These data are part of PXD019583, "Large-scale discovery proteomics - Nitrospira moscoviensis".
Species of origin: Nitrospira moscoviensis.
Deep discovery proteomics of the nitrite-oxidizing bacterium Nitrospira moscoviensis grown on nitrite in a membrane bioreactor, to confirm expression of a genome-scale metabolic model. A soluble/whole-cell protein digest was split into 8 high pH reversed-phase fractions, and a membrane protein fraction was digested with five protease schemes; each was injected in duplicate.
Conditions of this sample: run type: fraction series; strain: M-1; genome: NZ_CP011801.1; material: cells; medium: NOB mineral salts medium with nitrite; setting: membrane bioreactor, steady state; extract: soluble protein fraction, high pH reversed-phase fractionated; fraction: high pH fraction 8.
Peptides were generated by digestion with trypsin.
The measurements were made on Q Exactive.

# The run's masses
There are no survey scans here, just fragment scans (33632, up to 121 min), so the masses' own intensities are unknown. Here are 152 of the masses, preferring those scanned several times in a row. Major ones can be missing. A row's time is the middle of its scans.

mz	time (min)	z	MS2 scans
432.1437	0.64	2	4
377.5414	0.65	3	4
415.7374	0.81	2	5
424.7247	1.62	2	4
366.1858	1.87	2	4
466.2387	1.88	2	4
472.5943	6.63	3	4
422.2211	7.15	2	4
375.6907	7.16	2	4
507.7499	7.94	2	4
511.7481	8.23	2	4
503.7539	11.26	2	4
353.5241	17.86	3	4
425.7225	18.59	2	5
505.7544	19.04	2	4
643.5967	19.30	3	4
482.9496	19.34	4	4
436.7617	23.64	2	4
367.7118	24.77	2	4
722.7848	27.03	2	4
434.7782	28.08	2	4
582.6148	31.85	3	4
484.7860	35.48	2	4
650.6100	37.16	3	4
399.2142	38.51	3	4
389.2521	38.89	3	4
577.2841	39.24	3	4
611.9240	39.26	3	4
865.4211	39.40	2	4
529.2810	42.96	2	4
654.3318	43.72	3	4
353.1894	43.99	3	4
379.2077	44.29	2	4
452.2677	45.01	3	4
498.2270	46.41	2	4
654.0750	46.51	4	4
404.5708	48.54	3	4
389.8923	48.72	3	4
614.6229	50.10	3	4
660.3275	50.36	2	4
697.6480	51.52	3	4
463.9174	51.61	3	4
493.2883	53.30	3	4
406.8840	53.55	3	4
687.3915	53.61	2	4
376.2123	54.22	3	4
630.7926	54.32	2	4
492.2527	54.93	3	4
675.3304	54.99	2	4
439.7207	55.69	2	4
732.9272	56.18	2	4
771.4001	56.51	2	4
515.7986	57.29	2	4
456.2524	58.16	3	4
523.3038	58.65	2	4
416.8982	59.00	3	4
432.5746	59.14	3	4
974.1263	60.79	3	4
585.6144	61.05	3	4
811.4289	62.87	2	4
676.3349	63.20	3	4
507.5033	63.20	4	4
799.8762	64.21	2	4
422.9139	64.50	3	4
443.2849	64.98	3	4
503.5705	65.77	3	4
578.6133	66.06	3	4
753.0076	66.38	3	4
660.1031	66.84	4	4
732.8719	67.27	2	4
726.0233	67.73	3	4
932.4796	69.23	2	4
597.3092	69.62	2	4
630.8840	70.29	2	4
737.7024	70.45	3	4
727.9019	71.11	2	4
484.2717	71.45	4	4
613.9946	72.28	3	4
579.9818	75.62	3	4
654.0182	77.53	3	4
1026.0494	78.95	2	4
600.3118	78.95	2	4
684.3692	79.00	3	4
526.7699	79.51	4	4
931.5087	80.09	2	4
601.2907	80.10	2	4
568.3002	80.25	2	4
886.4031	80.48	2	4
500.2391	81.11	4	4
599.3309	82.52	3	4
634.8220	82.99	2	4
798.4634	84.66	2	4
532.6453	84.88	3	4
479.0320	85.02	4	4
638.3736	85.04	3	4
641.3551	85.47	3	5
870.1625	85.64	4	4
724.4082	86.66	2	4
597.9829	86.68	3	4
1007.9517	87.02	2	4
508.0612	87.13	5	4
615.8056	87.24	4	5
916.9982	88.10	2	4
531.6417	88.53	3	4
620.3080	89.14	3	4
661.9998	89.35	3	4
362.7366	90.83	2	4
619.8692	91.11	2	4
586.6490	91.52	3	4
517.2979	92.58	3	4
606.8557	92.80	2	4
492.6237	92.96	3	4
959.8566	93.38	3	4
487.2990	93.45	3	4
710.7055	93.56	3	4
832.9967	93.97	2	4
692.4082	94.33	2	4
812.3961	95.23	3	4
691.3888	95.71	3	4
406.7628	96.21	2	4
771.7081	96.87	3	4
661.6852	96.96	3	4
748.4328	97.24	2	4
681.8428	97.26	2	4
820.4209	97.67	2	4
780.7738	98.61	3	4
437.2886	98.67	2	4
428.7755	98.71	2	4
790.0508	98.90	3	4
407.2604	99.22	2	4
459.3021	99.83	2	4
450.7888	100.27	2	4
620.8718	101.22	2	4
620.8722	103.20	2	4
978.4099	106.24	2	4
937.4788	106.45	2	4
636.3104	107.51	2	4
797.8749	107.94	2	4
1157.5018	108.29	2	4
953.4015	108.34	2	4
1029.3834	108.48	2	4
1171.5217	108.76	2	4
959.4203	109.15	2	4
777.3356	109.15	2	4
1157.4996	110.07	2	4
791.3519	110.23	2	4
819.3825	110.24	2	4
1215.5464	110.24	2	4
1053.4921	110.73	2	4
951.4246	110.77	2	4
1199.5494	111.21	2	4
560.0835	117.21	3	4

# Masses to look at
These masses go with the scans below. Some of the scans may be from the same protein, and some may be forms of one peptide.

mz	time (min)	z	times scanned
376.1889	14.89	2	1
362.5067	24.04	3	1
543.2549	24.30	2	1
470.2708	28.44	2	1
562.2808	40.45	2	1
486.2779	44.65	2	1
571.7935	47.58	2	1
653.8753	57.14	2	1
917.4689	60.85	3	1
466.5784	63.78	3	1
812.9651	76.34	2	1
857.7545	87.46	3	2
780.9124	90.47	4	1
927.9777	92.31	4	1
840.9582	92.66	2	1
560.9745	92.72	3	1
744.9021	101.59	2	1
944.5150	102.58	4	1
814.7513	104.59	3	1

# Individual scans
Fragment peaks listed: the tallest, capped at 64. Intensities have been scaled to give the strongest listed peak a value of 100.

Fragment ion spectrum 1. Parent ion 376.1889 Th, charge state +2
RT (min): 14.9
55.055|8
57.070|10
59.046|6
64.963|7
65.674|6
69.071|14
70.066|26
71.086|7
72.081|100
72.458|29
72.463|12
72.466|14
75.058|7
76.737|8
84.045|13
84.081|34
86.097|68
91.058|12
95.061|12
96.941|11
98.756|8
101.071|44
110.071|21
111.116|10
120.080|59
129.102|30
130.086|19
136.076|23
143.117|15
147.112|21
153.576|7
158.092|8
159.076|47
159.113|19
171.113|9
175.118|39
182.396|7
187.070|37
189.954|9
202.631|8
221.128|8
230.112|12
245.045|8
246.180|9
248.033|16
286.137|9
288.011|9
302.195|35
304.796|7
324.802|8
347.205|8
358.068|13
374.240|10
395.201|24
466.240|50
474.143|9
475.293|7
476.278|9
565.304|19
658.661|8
Likeliest peptide: DAVAGYR - very strong, 98%
Protein: O-methyltransferase, family 2:Generic methyltransferase (NITMOv2_1322, A0A0K2G9Y2)
Fragment annotation: 72.081: imm V | 136.076: imm Y | 158.092: y1-17 | 159.076: a2 | 175.118: y1 | 187.070: b2 | 286.137: b3 | 395.201: y3 | 466.240: y4 | 565.304: y5

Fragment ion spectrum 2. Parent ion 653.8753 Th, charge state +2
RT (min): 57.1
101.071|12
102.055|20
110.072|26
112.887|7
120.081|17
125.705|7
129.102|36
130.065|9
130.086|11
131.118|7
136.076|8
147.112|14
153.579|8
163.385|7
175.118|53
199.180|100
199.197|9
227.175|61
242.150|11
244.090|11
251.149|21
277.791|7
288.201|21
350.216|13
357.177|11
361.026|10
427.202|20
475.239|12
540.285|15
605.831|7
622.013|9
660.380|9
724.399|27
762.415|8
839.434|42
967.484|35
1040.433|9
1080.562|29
Likeliest peptide: LIIQDALLHDR - very strong, 99%
Protein: O-methyltransferase, family 2:Generic methyltransferase (NITMOv2_1322, A0A0K2G9Y2)
Fragment annotation: 101.071: imm Q | 110.072: imm H | 175.118: y1 | 199.180: a2 | 227.175: b2 | 242.150: int. IQ | 244.090: int. QD | 251.149: int. LH | 357.177: int. IQD | 427.202: y3 | 475.239: y8-18^2 | 540.285: y4 | 724.399: y6 | 839.434: y7 | 967.484: y8 | 1080.562: y9

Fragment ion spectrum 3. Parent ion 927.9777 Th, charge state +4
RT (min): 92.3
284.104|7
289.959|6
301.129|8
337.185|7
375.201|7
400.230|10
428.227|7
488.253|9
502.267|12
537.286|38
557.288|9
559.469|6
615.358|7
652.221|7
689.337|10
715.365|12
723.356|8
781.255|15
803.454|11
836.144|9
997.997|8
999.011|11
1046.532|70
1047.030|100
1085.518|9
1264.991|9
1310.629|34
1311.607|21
Likeliest peptide: LKGHVVEEEPDPVLQLPVSAFIPEDFVADPHQR at M+1 - weak, 60%
Protein: Transcription-repair-coupling factor (mfd, A0A0K2GJ73), if the peptide is right
Fragment annotation: 502.267: b9-18^2 | 537.286: y4 | 715.365: b13^2 | 723.356: y6 | 1310.629: y11

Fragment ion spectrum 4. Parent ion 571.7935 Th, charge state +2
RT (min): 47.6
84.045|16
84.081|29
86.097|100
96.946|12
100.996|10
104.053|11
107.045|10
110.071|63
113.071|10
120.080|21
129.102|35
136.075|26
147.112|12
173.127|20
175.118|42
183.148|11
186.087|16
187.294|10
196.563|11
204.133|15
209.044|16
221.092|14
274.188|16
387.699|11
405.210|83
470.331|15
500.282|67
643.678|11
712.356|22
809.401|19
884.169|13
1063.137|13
Likeliest peptide: YGLPPDPVER - very strong, 99%
Protein: Transcription-repair-coupling factor (mfd, A0A0K2GJ73)
Fragment annotation: 84.045: imm E-18 | 86.097: imm L/I | 136.075: imm Y | 175.118: y1 | 221.092: b2 | 405.210: y7^2 | 500.282: y4 | 712.356: y6 | 809.401: y7

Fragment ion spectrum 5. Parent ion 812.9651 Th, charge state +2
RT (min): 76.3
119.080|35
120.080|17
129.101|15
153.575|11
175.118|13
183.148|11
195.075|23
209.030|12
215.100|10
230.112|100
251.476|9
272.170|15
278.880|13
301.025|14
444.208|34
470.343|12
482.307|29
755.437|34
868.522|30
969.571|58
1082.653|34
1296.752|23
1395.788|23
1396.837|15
Likeliest peptide: TQVDVLTLTATPIPR - very strong, 99%
Protein: Transcription-repair-coupling factor (mfd, A0A0K2GJ73)
Fragment annotation: 175.118: y1 | 215.100: int. VD | 230.112: b2 | 272.170: y2 | 444.208: b4 | 482.307: y4 | 755.437: y7 | 868.522: y8 | 969.571: y9 | 1082.653: y10 | 1296.752: y12

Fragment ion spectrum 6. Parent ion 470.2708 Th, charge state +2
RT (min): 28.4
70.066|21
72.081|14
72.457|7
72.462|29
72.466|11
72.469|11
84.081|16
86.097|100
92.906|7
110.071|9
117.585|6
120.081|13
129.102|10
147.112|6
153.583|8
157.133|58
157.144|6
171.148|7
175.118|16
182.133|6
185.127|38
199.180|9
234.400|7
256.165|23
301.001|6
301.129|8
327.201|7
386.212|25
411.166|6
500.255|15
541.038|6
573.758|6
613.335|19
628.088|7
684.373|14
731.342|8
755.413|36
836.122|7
Likeliest peptide: ALAALNPGGR - very strong, 99%
Protein: O-methyltransferase, family 2:Generic methyltransferase (NITMOv2_1322, A0A0K2G9Y2)
Fragment annotation: 70.066: imm P | 86.097: imm L/I | 157.133: a2 | 175.118: y1 | 185.127: b2 | 256.165: b3 | 327.201: b4 | 386.212: y4 | 500.255: y5 | 613.335: y6 | 684.373: y7 | 755.413: y8

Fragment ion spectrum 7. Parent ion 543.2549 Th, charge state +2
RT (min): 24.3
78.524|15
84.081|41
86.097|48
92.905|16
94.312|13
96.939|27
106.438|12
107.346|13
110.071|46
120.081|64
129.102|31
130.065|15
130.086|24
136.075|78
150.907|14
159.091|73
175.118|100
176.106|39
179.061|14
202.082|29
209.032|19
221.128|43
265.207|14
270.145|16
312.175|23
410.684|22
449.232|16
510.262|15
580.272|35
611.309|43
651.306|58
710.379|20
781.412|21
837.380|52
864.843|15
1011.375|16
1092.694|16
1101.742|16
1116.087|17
Likeliest peptide: FTWAMHHR - very strong, 99%
Protein: O-methyltransferase, family 2:Generic methyltransferase (NITMOv2_1322, A0A0K2G9Y2)
Fragment annotation: 110.071: imm H | 120.081: imm F | 159.091: imm W | 175.118: y1 | 221.128: a2 | 312.175: y2 | 410.684: y6-17^2 | 449.232: y3 | 580.272: y4 | 651.306: y5 | 837.380: y6

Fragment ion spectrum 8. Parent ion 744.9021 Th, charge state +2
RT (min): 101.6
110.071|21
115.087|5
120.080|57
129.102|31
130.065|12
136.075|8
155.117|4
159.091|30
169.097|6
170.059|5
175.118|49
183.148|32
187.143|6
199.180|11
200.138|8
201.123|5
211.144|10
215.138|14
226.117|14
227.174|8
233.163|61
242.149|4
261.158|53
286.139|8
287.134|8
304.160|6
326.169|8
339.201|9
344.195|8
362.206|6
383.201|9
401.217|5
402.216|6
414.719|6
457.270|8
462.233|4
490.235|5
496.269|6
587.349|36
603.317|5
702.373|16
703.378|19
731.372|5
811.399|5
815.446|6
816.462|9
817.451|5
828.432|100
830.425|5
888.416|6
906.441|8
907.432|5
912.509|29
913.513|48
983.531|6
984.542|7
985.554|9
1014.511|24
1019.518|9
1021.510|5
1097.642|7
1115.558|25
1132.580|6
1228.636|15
Likeliest peptide: LFLTWPQLWER - very strong, 99%
Protein: Transcription-repair-coupling factor (mfd, A0A0K2GJ73)
Fragment annotation: 120.080: imm F | 159.091: imm W | 175.118: y1 | 187.143: int. LT-28 | 215.138: int. LT | 226.117: int. PQ | 233.163: a2 | 242.149: int. QL | 261.158: b2 | 287.134: y2-17 | 304.160: y2 | 339.201: int. PQL | 344.195: int. FLT-18 | 362.206: int. FLT | 401.217: int. LTW | 414.719: y6^2 | 490.235: y3 | 603.317: y4 | 811.399: y6-17 | 828.432: y6 | 1014.511: y7 | 1115.558: y8 | 1228.636: y9

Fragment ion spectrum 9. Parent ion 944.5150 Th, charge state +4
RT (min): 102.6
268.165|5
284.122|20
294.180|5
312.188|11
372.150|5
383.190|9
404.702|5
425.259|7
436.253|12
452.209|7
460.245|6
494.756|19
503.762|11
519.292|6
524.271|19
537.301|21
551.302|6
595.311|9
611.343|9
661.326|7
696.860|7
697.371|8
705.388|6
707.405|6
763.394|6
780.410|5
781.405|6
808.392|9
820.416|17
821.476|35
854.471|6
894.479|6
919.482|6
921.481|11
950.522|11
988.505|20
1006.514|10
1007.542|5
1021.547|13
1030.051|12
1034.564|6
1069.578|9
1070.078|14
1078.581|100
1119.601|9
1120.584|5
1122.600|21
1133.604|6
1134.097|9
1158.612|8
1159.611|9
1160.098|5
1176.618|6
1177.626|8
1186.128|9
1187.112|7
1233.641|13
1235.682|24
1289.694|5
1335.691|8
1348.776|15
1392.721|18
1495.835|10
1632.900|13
Likeliest peptide: GIPQPITPADVSLLSQPPLTDHFILTAEPLWLHR at M+2 - very strong, 99%
Protein: Arsenite methyltransferase (NITMOv2_4157, A0A0K2GIU5)
Fragment annotation: 268.165: b3 | 284.122: int. PAD | 294.180: int. PIT-18 | 312.188: int. PIT | 383.190: int. PADV | 425.259: y3 | 436.253: int. IPQP | 524.271: int. PPLTD | 537.301: int. PQPIT | 611.343: y4 | 661.326: int. PPLTDH | 707.405: b7 | 821.476: y6 | 950.522: y7 | 1021.547: y8 | 1030.051: y17^2 | 1069.578: y18-18^2 | 1070.078: y18-17^2 | 1078.581: y18^2 | 1122.600: y9 | 1133.604: y19-18^2 | 1134.097: y19-17^2 | 1158.612: b12-18 | 1159.611: b12-18 13C | 1176.618: b12 | 1177.626: y20-17^2 | 1186.128: y20^2 | 1235.682: y10 | 1289.694: b13 | 1348.776: y11 | 1495.835: y12 | 1632.900: y13

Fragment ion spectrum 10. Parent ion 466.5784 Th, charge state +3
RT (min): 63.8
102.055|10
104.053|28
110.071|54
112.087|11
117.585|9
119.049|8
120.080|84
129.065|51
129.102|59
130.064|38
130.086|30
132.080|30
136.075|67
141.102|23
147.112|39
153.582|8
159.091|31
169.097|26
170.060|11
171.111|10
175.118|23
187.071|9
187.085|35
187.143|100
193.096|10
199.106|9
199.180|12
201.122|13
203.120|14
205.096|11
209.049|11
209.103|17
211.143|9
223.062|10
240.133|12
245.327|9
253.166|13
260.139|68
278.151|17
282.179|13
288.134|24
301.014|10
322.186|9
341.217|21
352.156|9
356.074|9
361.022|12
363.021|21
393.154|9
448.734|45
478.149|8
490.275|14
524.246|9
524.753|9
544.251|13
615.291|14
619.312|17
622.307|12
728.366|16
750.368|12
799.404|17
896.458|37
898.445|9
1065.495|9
Likeliest peptide: TWTIPALAHEMK - very strong, 99%
Protein: O-methyltransferase, family 2:Generic methyltransferase (NITMOv2_1322, A0A0K2G9Y2)
Fragment annotation: 102.055: imm E | 104.053: imm M | 110.071: imm H | 129.102: y1-18 | 130.086: y1-17 | 147.112: y1 | 159.091: imm W | 260.139: a2 | 278.151: y2 | 282.179: int. IPA | 288.134: b2 | 322.186: int. LAH | 448.734: y8^2 | 490.275: int. PALAH | 544.251: y4 | 615.291: y5 | 619.312: int. PALAHE | 728.366: y6 | 799.404: y7 | 896.458: y8

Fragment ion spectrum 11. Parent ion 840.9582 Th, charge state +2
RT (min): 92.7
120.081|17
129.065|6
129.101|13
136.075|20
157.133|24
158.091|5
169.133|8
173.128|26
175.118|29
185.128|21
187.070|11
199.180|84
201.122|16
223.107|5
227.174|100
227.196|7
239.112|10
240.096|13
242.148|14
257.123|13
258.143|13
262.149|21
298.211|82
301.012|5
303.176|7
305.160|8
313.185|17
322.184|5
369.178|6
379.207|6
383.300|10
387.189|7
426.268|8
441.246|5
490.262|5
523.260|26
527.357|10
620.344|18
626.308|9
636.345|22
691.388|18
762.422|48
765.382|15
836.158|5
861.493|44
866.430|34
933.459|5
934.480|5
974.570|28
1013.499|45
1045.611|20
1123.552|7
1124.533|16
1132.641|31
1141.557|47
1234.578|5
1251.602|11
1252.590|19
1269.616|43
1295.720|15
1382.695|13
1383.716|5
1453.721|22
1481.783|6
Likeliest peptide: LIAIQQFTELGSGFR at M+1 - very strong, 99%
Protein: Transcription-repair-coupling factor (mfd, A0A0K2GJ73)
Fragment annotation: 120.081: imm F | 157.133: int. IA-28 | 158.091: y1-17 | 175.118: y1 | 185.128: int. IA | 199.180: a2 | 227.174: b2 | 242.148: int. IQ | 257.123: int. QQ | 258.143: int. LGS | 298.211: b3 | 305.160: y2-17 | 313.185: int. AIQ | 322.184: y2 | 379.207: y3 | 426.268: int. IAIQ | 441.246: int. AIQQ | 523.260: y5 | 626.308: y11-18^2 | 636.345: y6 | 765.382: y7 | 866.430: y8 | 1013.499: y9 | 1123.552: y10-18 | 1124.533: y10-17 | 1141.557: y10 | 1251.602: y11-18 | 1252.590: y11-17 | 1269.616: y11 | 1382.695: y12

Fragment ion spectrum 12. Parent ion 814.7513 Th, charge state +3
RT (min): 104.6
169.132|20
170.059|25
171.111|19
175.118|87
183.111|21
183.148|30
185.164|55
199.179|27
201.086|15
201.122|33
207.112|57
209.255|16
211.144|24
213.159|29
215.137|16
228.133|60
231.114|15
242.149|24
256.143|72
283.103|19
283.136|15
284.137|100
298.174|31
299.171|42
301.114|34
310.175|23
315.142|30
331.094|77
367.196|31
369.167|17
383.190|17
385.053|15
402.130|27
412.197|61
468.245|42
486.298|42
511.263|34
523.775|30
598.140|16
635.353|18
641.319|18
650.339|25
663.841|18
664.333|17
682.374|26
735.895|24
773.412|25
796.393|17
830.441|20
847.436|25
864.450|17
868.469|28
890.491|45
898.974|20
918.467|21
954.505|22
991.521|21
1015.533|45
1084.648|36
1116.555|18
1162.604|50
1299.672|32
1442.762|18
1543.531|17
Likeliest peptide: FSPWQVIDGIHFFSVTLTGYK - strong, 90%
Protein: Arsenite methyltransferase (NITMOv2_4157, A0A0K2GIU5)
Fragment annotation: 207.112: a2 | 310.175: y2 | 367.196: y3 | 412.197: int. PWQ | 468.245: y4 | 511.263: int. PWQV | 650.339: y11^2 | 682.374: y6 | 868.469: y8 | 898.974: y16^2 | 954.505: y17-17^2 | 1015.533: y9 | 1162.604: y10 | 1299.672: y11

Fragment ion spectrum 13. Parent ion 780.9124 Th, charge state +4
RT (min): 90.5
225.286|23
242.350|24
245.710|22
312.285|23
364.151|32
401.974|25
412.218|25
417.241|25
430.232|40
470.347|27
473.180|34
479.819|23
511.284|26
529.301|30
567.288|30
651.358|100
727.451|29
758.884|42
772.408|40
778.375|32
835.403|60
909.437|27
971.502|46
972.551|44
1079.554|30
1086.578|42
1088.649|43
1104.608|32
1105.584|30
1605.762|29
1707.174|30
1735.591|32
Likeliest peptide: TLDKAPAIAAQVDLHGAASLLDLGGGPGTYAR at M+1 - weak, 60%
Protein: O-methyltransferase, family 2:Generic methyltransferase (NITMOv2_1322, A0A0K2G9Y2), if the peptide is right
Fragment annotation: 412.218: int. DKAP | 511.284: b5-18 | 529.301: b5 | 567.288: y5 | 778.375: y8 | 835.403: y9 | 1086.578: b22^2

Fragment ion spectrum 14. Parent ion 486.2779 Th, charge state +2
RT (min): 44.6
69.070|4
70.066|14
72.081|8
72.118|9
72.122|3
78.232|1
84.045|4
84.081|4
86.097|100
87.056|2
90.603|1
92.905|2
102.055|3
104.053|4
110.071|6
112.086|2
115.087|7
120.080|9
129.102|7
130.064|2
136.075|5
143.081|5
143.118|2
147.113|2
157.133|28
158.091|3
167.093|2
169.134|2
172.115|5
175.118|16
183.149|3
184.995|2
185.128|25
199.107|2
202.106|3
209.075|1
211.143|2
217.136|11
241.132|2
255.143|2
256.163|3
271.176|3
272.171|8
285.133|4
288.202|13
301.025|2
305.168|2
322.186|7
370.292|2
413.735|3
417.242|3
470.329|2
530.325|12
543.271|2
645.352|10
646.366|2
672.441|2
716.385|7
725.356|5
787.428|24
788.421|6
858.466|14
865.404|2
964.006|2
Likeliest peptide: IAAADLEIR - very strong, 99%
Protein: Transcription-repair-coupling factor (mfd, A0A0K2GJ73)
Fragment annotation: 84.045: imm E-18 | 86.097: imm L/I | 102.055: imm E | 112.086: imm R-17 | 115.087: int. AA-28 | 143.081: int. AA | 157.133: a2 | 158.091: y1-17 | 175.118: y1 | 185.128: b2 | 256.163: b3 | 271.176: y2-17 | 288.202: y2 | 417.242: y3 | 530.325: y4 | 645.352: y5 | 716.385: y6 | 787.428: y7 | 858.466: y8

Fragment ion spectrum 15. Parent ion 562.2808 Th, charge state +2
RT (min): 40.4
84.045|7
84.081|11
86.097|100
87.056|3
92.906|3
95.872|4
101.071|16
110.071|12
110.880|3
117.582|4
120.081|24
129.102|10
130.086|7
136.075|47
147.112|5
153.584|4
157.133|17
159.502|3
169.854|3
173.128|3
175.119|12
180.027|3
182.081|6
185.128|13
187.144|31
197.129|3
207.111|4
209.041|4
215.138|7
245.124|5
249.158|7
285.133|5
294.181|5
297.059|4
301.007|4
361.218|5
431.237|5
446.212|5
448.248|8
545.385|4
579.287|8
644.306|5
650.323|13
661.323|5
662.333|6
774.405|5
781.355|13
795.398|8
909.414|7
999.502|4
Likeliest peptide: TLQMAMSSVR - very strong, 99%
Protein: Transcription-repair-coupling factor (mfd, A0A0K2GJ73)
Fragment annotation: 84.045: imm Q-17 | 86.097: imm L/I | 101.071: imm Q | 175.119: y1 | 187.144: a2 | 197.129: b2-18 | 215.138: b2 | 361.218: y3 | 446.212: y8-18^2 | 448.248: y4 | 579.287: y5 | 650.323: y6 | 781.355: y7 | 909.414: y8

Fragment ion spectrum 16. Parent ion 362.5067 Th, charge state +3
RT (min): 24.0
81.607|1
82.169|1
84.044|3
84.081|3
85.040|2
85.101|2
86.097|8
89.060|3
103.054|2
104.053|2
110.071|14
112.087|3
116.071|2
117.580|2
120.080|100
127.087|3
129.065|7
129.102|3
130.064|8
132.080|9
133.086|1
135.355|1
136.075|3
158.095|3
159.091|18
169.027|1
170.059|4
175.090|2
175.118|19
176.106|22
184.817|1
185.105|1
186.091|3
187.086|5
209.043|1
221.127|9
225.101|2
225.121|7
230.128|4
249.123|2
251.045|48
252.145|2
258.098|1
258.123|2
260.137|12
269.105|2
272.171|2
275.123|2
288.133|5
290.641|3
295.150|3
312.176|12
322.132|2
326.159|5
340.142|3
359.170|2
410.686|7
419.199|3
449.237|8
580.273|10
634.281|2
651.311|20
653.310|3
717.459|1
The same neutral mass as scan 7, in a different charge state and at about the same time. The peaks in common include scan 7's y1, y2, y3, y4 and y5.
Likeliest peptide: FTWAMHHR - very strong, 99%
Protein: O-methyltransferase, family 2:Generic methyltransferase (NITMOv2_1322, A0A0K2G9Y2)
Fragment annotation: 104.053: imm M | 110.071: imm H | 112.087: imm R-17 | 120.080: imm F | 159.091: imm W | 175.118: y1 | 221.127: a2 | 225.121: y3^2 | 230.128: int. WA-28 | 249.123: b2 | 258.123: int. WA | 260.137: int. TW-28 | 269.105: int. MH | 275.123: int. HH | 288.133: int. TW | 290.641: y4^2 | 295.150: y2-17 | 312.176: y2 | 326.159: y5^2 | 340.142: int. AMH | 359.170: int. TWA | 410.686: y6-17^2 | 419.199: y6^2 | 449.237: y3 | 580.273: y4 | 634.281: y5-17 | 651.311: y5

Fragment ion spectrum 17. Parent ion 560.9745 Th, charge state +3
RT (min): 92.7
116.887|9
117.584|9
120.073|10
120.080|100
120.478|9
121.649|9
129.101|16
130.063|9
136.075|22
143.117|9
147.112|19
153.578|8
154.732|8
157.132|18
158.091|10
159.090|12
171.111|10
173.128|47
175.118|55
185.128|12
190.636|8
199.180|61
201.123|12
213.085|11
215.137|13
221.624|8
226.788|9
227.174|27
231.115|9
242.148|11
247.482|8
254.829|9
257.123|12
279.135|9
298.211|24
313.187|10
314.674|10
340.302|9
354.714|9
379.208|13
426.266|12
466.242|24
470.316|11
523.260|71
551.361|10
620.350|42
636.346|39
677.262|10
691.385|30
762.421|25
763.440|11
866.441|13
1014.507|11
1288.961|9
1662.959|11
Likeliest peptide: LIAIQQFTELGSGFR at M+1 - very strong, 99%
Protein: Transcription-repair-coupling factor (mfd, A0A0K2GJ73)
Fragment annotation: 120.080: imm F | 143.117: int. LG-28 | 157.132: int. IA-28 | 158.091: y1-17 | 171.111: int. LG | 175.118: y1 | 185.128: int. IA | 199.180: a2 | 227.174: b2 | 242.148: int. IQ | 257.123: int. QQ | 298.211: b3 | 313.187: int. AIQ | 379.208: y3 | 466.242: y4 | 523.260: y5 | 636.346: y6 | 866.441: y8

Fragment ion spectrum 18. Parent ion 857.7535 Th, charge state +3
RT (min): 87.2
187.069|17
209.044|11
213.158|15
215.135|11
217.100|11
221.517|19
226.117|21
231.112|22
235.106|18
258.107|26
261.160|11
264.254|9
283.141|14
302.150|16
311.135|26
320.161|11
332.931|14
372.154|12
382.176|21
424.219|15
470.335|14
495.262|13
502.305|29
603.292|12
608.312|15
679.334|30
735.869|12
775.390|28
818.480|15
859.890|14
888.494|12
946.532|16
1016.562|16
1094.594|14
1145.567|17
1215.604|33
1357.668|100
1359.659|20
Likeliest peptide: GGEQAYAYFLIPDEGALTGDAQKR at M+1 - strong, 90%
Protein: Transcription-repair-coupling factor (mfd, A0A0K2GJ73)
Fragment annotation: 258.107: int. EGA | 372.154: b4 | 382.176: int. AYF | 424.219: int. YFL | 495.262: int. AYFL | 502.305: y4 | 679.334: y13^2 | 735.869: y14^2 | 888.494: y8 | 1016.562: y10 | 1357.668: y13

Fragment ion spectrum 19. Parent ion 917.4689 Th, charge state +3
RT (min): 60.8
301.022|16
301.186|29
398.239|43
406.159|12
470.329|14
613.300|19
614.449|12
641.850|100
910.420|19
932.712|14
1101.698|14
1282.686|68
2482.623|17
Likeliest peptide: LHATVC(cam)DREAALEVAREIAAGDPAGR at M+2 - very weak, 25%
Protein: O-methyltransferase, family 2:Generic methyltransferase (NITMOv2_1322, A0A0K2G9Y2), if the peptide is right
Fragment annotation: 641.850: y13^2 | 1282.686: y13

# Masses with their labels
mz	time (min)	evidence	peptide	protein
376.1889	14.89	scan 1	DAVAGYR	O-methyltransferase, family 2:Generic methyltransferase (A0A0K2G9Y2)
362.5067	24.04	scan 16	FTWAMHHR	O-methyltransferase, family 2:Generic methyltransferase (A0A0K2G9Y2)
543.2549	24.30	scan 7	FTWAMHHR	O-methyltransferase, family 2:Generic methyltransferase (A0A0K2G9Y2)
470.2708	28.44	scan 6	ALAALNPGGR	O-methyltransferase, family 2:Generic methyltransferase (A0A0K2G9Y2)
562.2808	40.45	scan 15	TLQMAMSSVR	mfd
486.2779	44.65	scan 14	IAAADLEIR	mfd
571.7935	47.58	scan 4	YGLPPDPVER	mfd
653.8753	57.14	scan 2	LIIQDALLHDR	O-methyltransferase, family 2:Generic methyltransferase (A0A0K2G9Y2)
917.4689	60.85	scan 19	LHATVC(cam)DREAALEVAREIAAGDPAGR at M+2 (only a guess)	O-methyltransferase, family 2:Generic methyltransferase (A0A0K2G9Y2), if the peptide is right
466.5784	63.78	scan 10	TWTIPALAHEMK	O-methyltransferase, family 2:Generic methyltransferase (A0A0K2G9Y2)
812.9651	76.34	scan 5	TQVDVLTLTATPIPR	mfd
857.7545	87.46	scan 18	GGEQAYAYFLIPDEGALTGDAQKR at M+1	mfd
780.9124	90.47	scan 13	TLDKAPAIAAQVDLHGAASLLDLGGGPGTYAR at M+1 (uncertain)	O-methyltransferase, family 2:Generic methyltransferase (A0A0K2G9Y2), if the peptide is right
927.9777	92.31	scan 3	LKGHVVEEEPDPVLQLPVSAFIPEDFVADPHQR at M+1 (uncertain)	mfd, if the peptide is right
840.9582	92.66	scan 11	LIAIQQFTELGSGFR at M+1	mfd
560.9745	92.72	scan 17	LIAIQQFTELGSGFR at M+1	mfd
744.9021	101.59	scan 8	LFLTWPQLWER	mfd
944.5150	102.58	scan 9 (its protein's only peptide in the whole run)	GIPQPITPADVSLLSQPPLTDHFILTAEPLWLHR at M+2	Arsenite methyltransferase (A0A0K2GIU5) (rests on one peptide)
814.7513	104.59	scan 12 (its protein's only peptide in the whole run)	FSPWQVIDGIHFFSVTLTGYK	Arsenite methyltransferase (A0A0K2GIU5) (rests on one peptide)

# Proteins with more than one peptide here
- Scans 1, 2, 6, 7, 10 and 16: 5 peptides of O-methyltransferase, family 2:Generic methyltransferase (NITMOv2_1322, A0A0K2G9Y2). These scans cover residues 13-19, 40-51, 136-143 and 251-271 of its 355 residues. Scans 13 and 19 may belong here too.
- Scans 4, 5, 8, 11, 14, 15, 17 and 18: 7 peptides of Transcription-repair-coupling factor (mfd, A0A0K2GJ73). These scans cover residues 319-329, 750-774, 909-956 and 1048-1057 of its 1155 residues. Scan 3 may belong here too.
- Scans 9 and 12: 2 peptides of Arsenite methyltransferase (NITMOv2_4157, A0A0K2GIU5). These scans cover residues 221-241 and 274-307 of its 395 residues.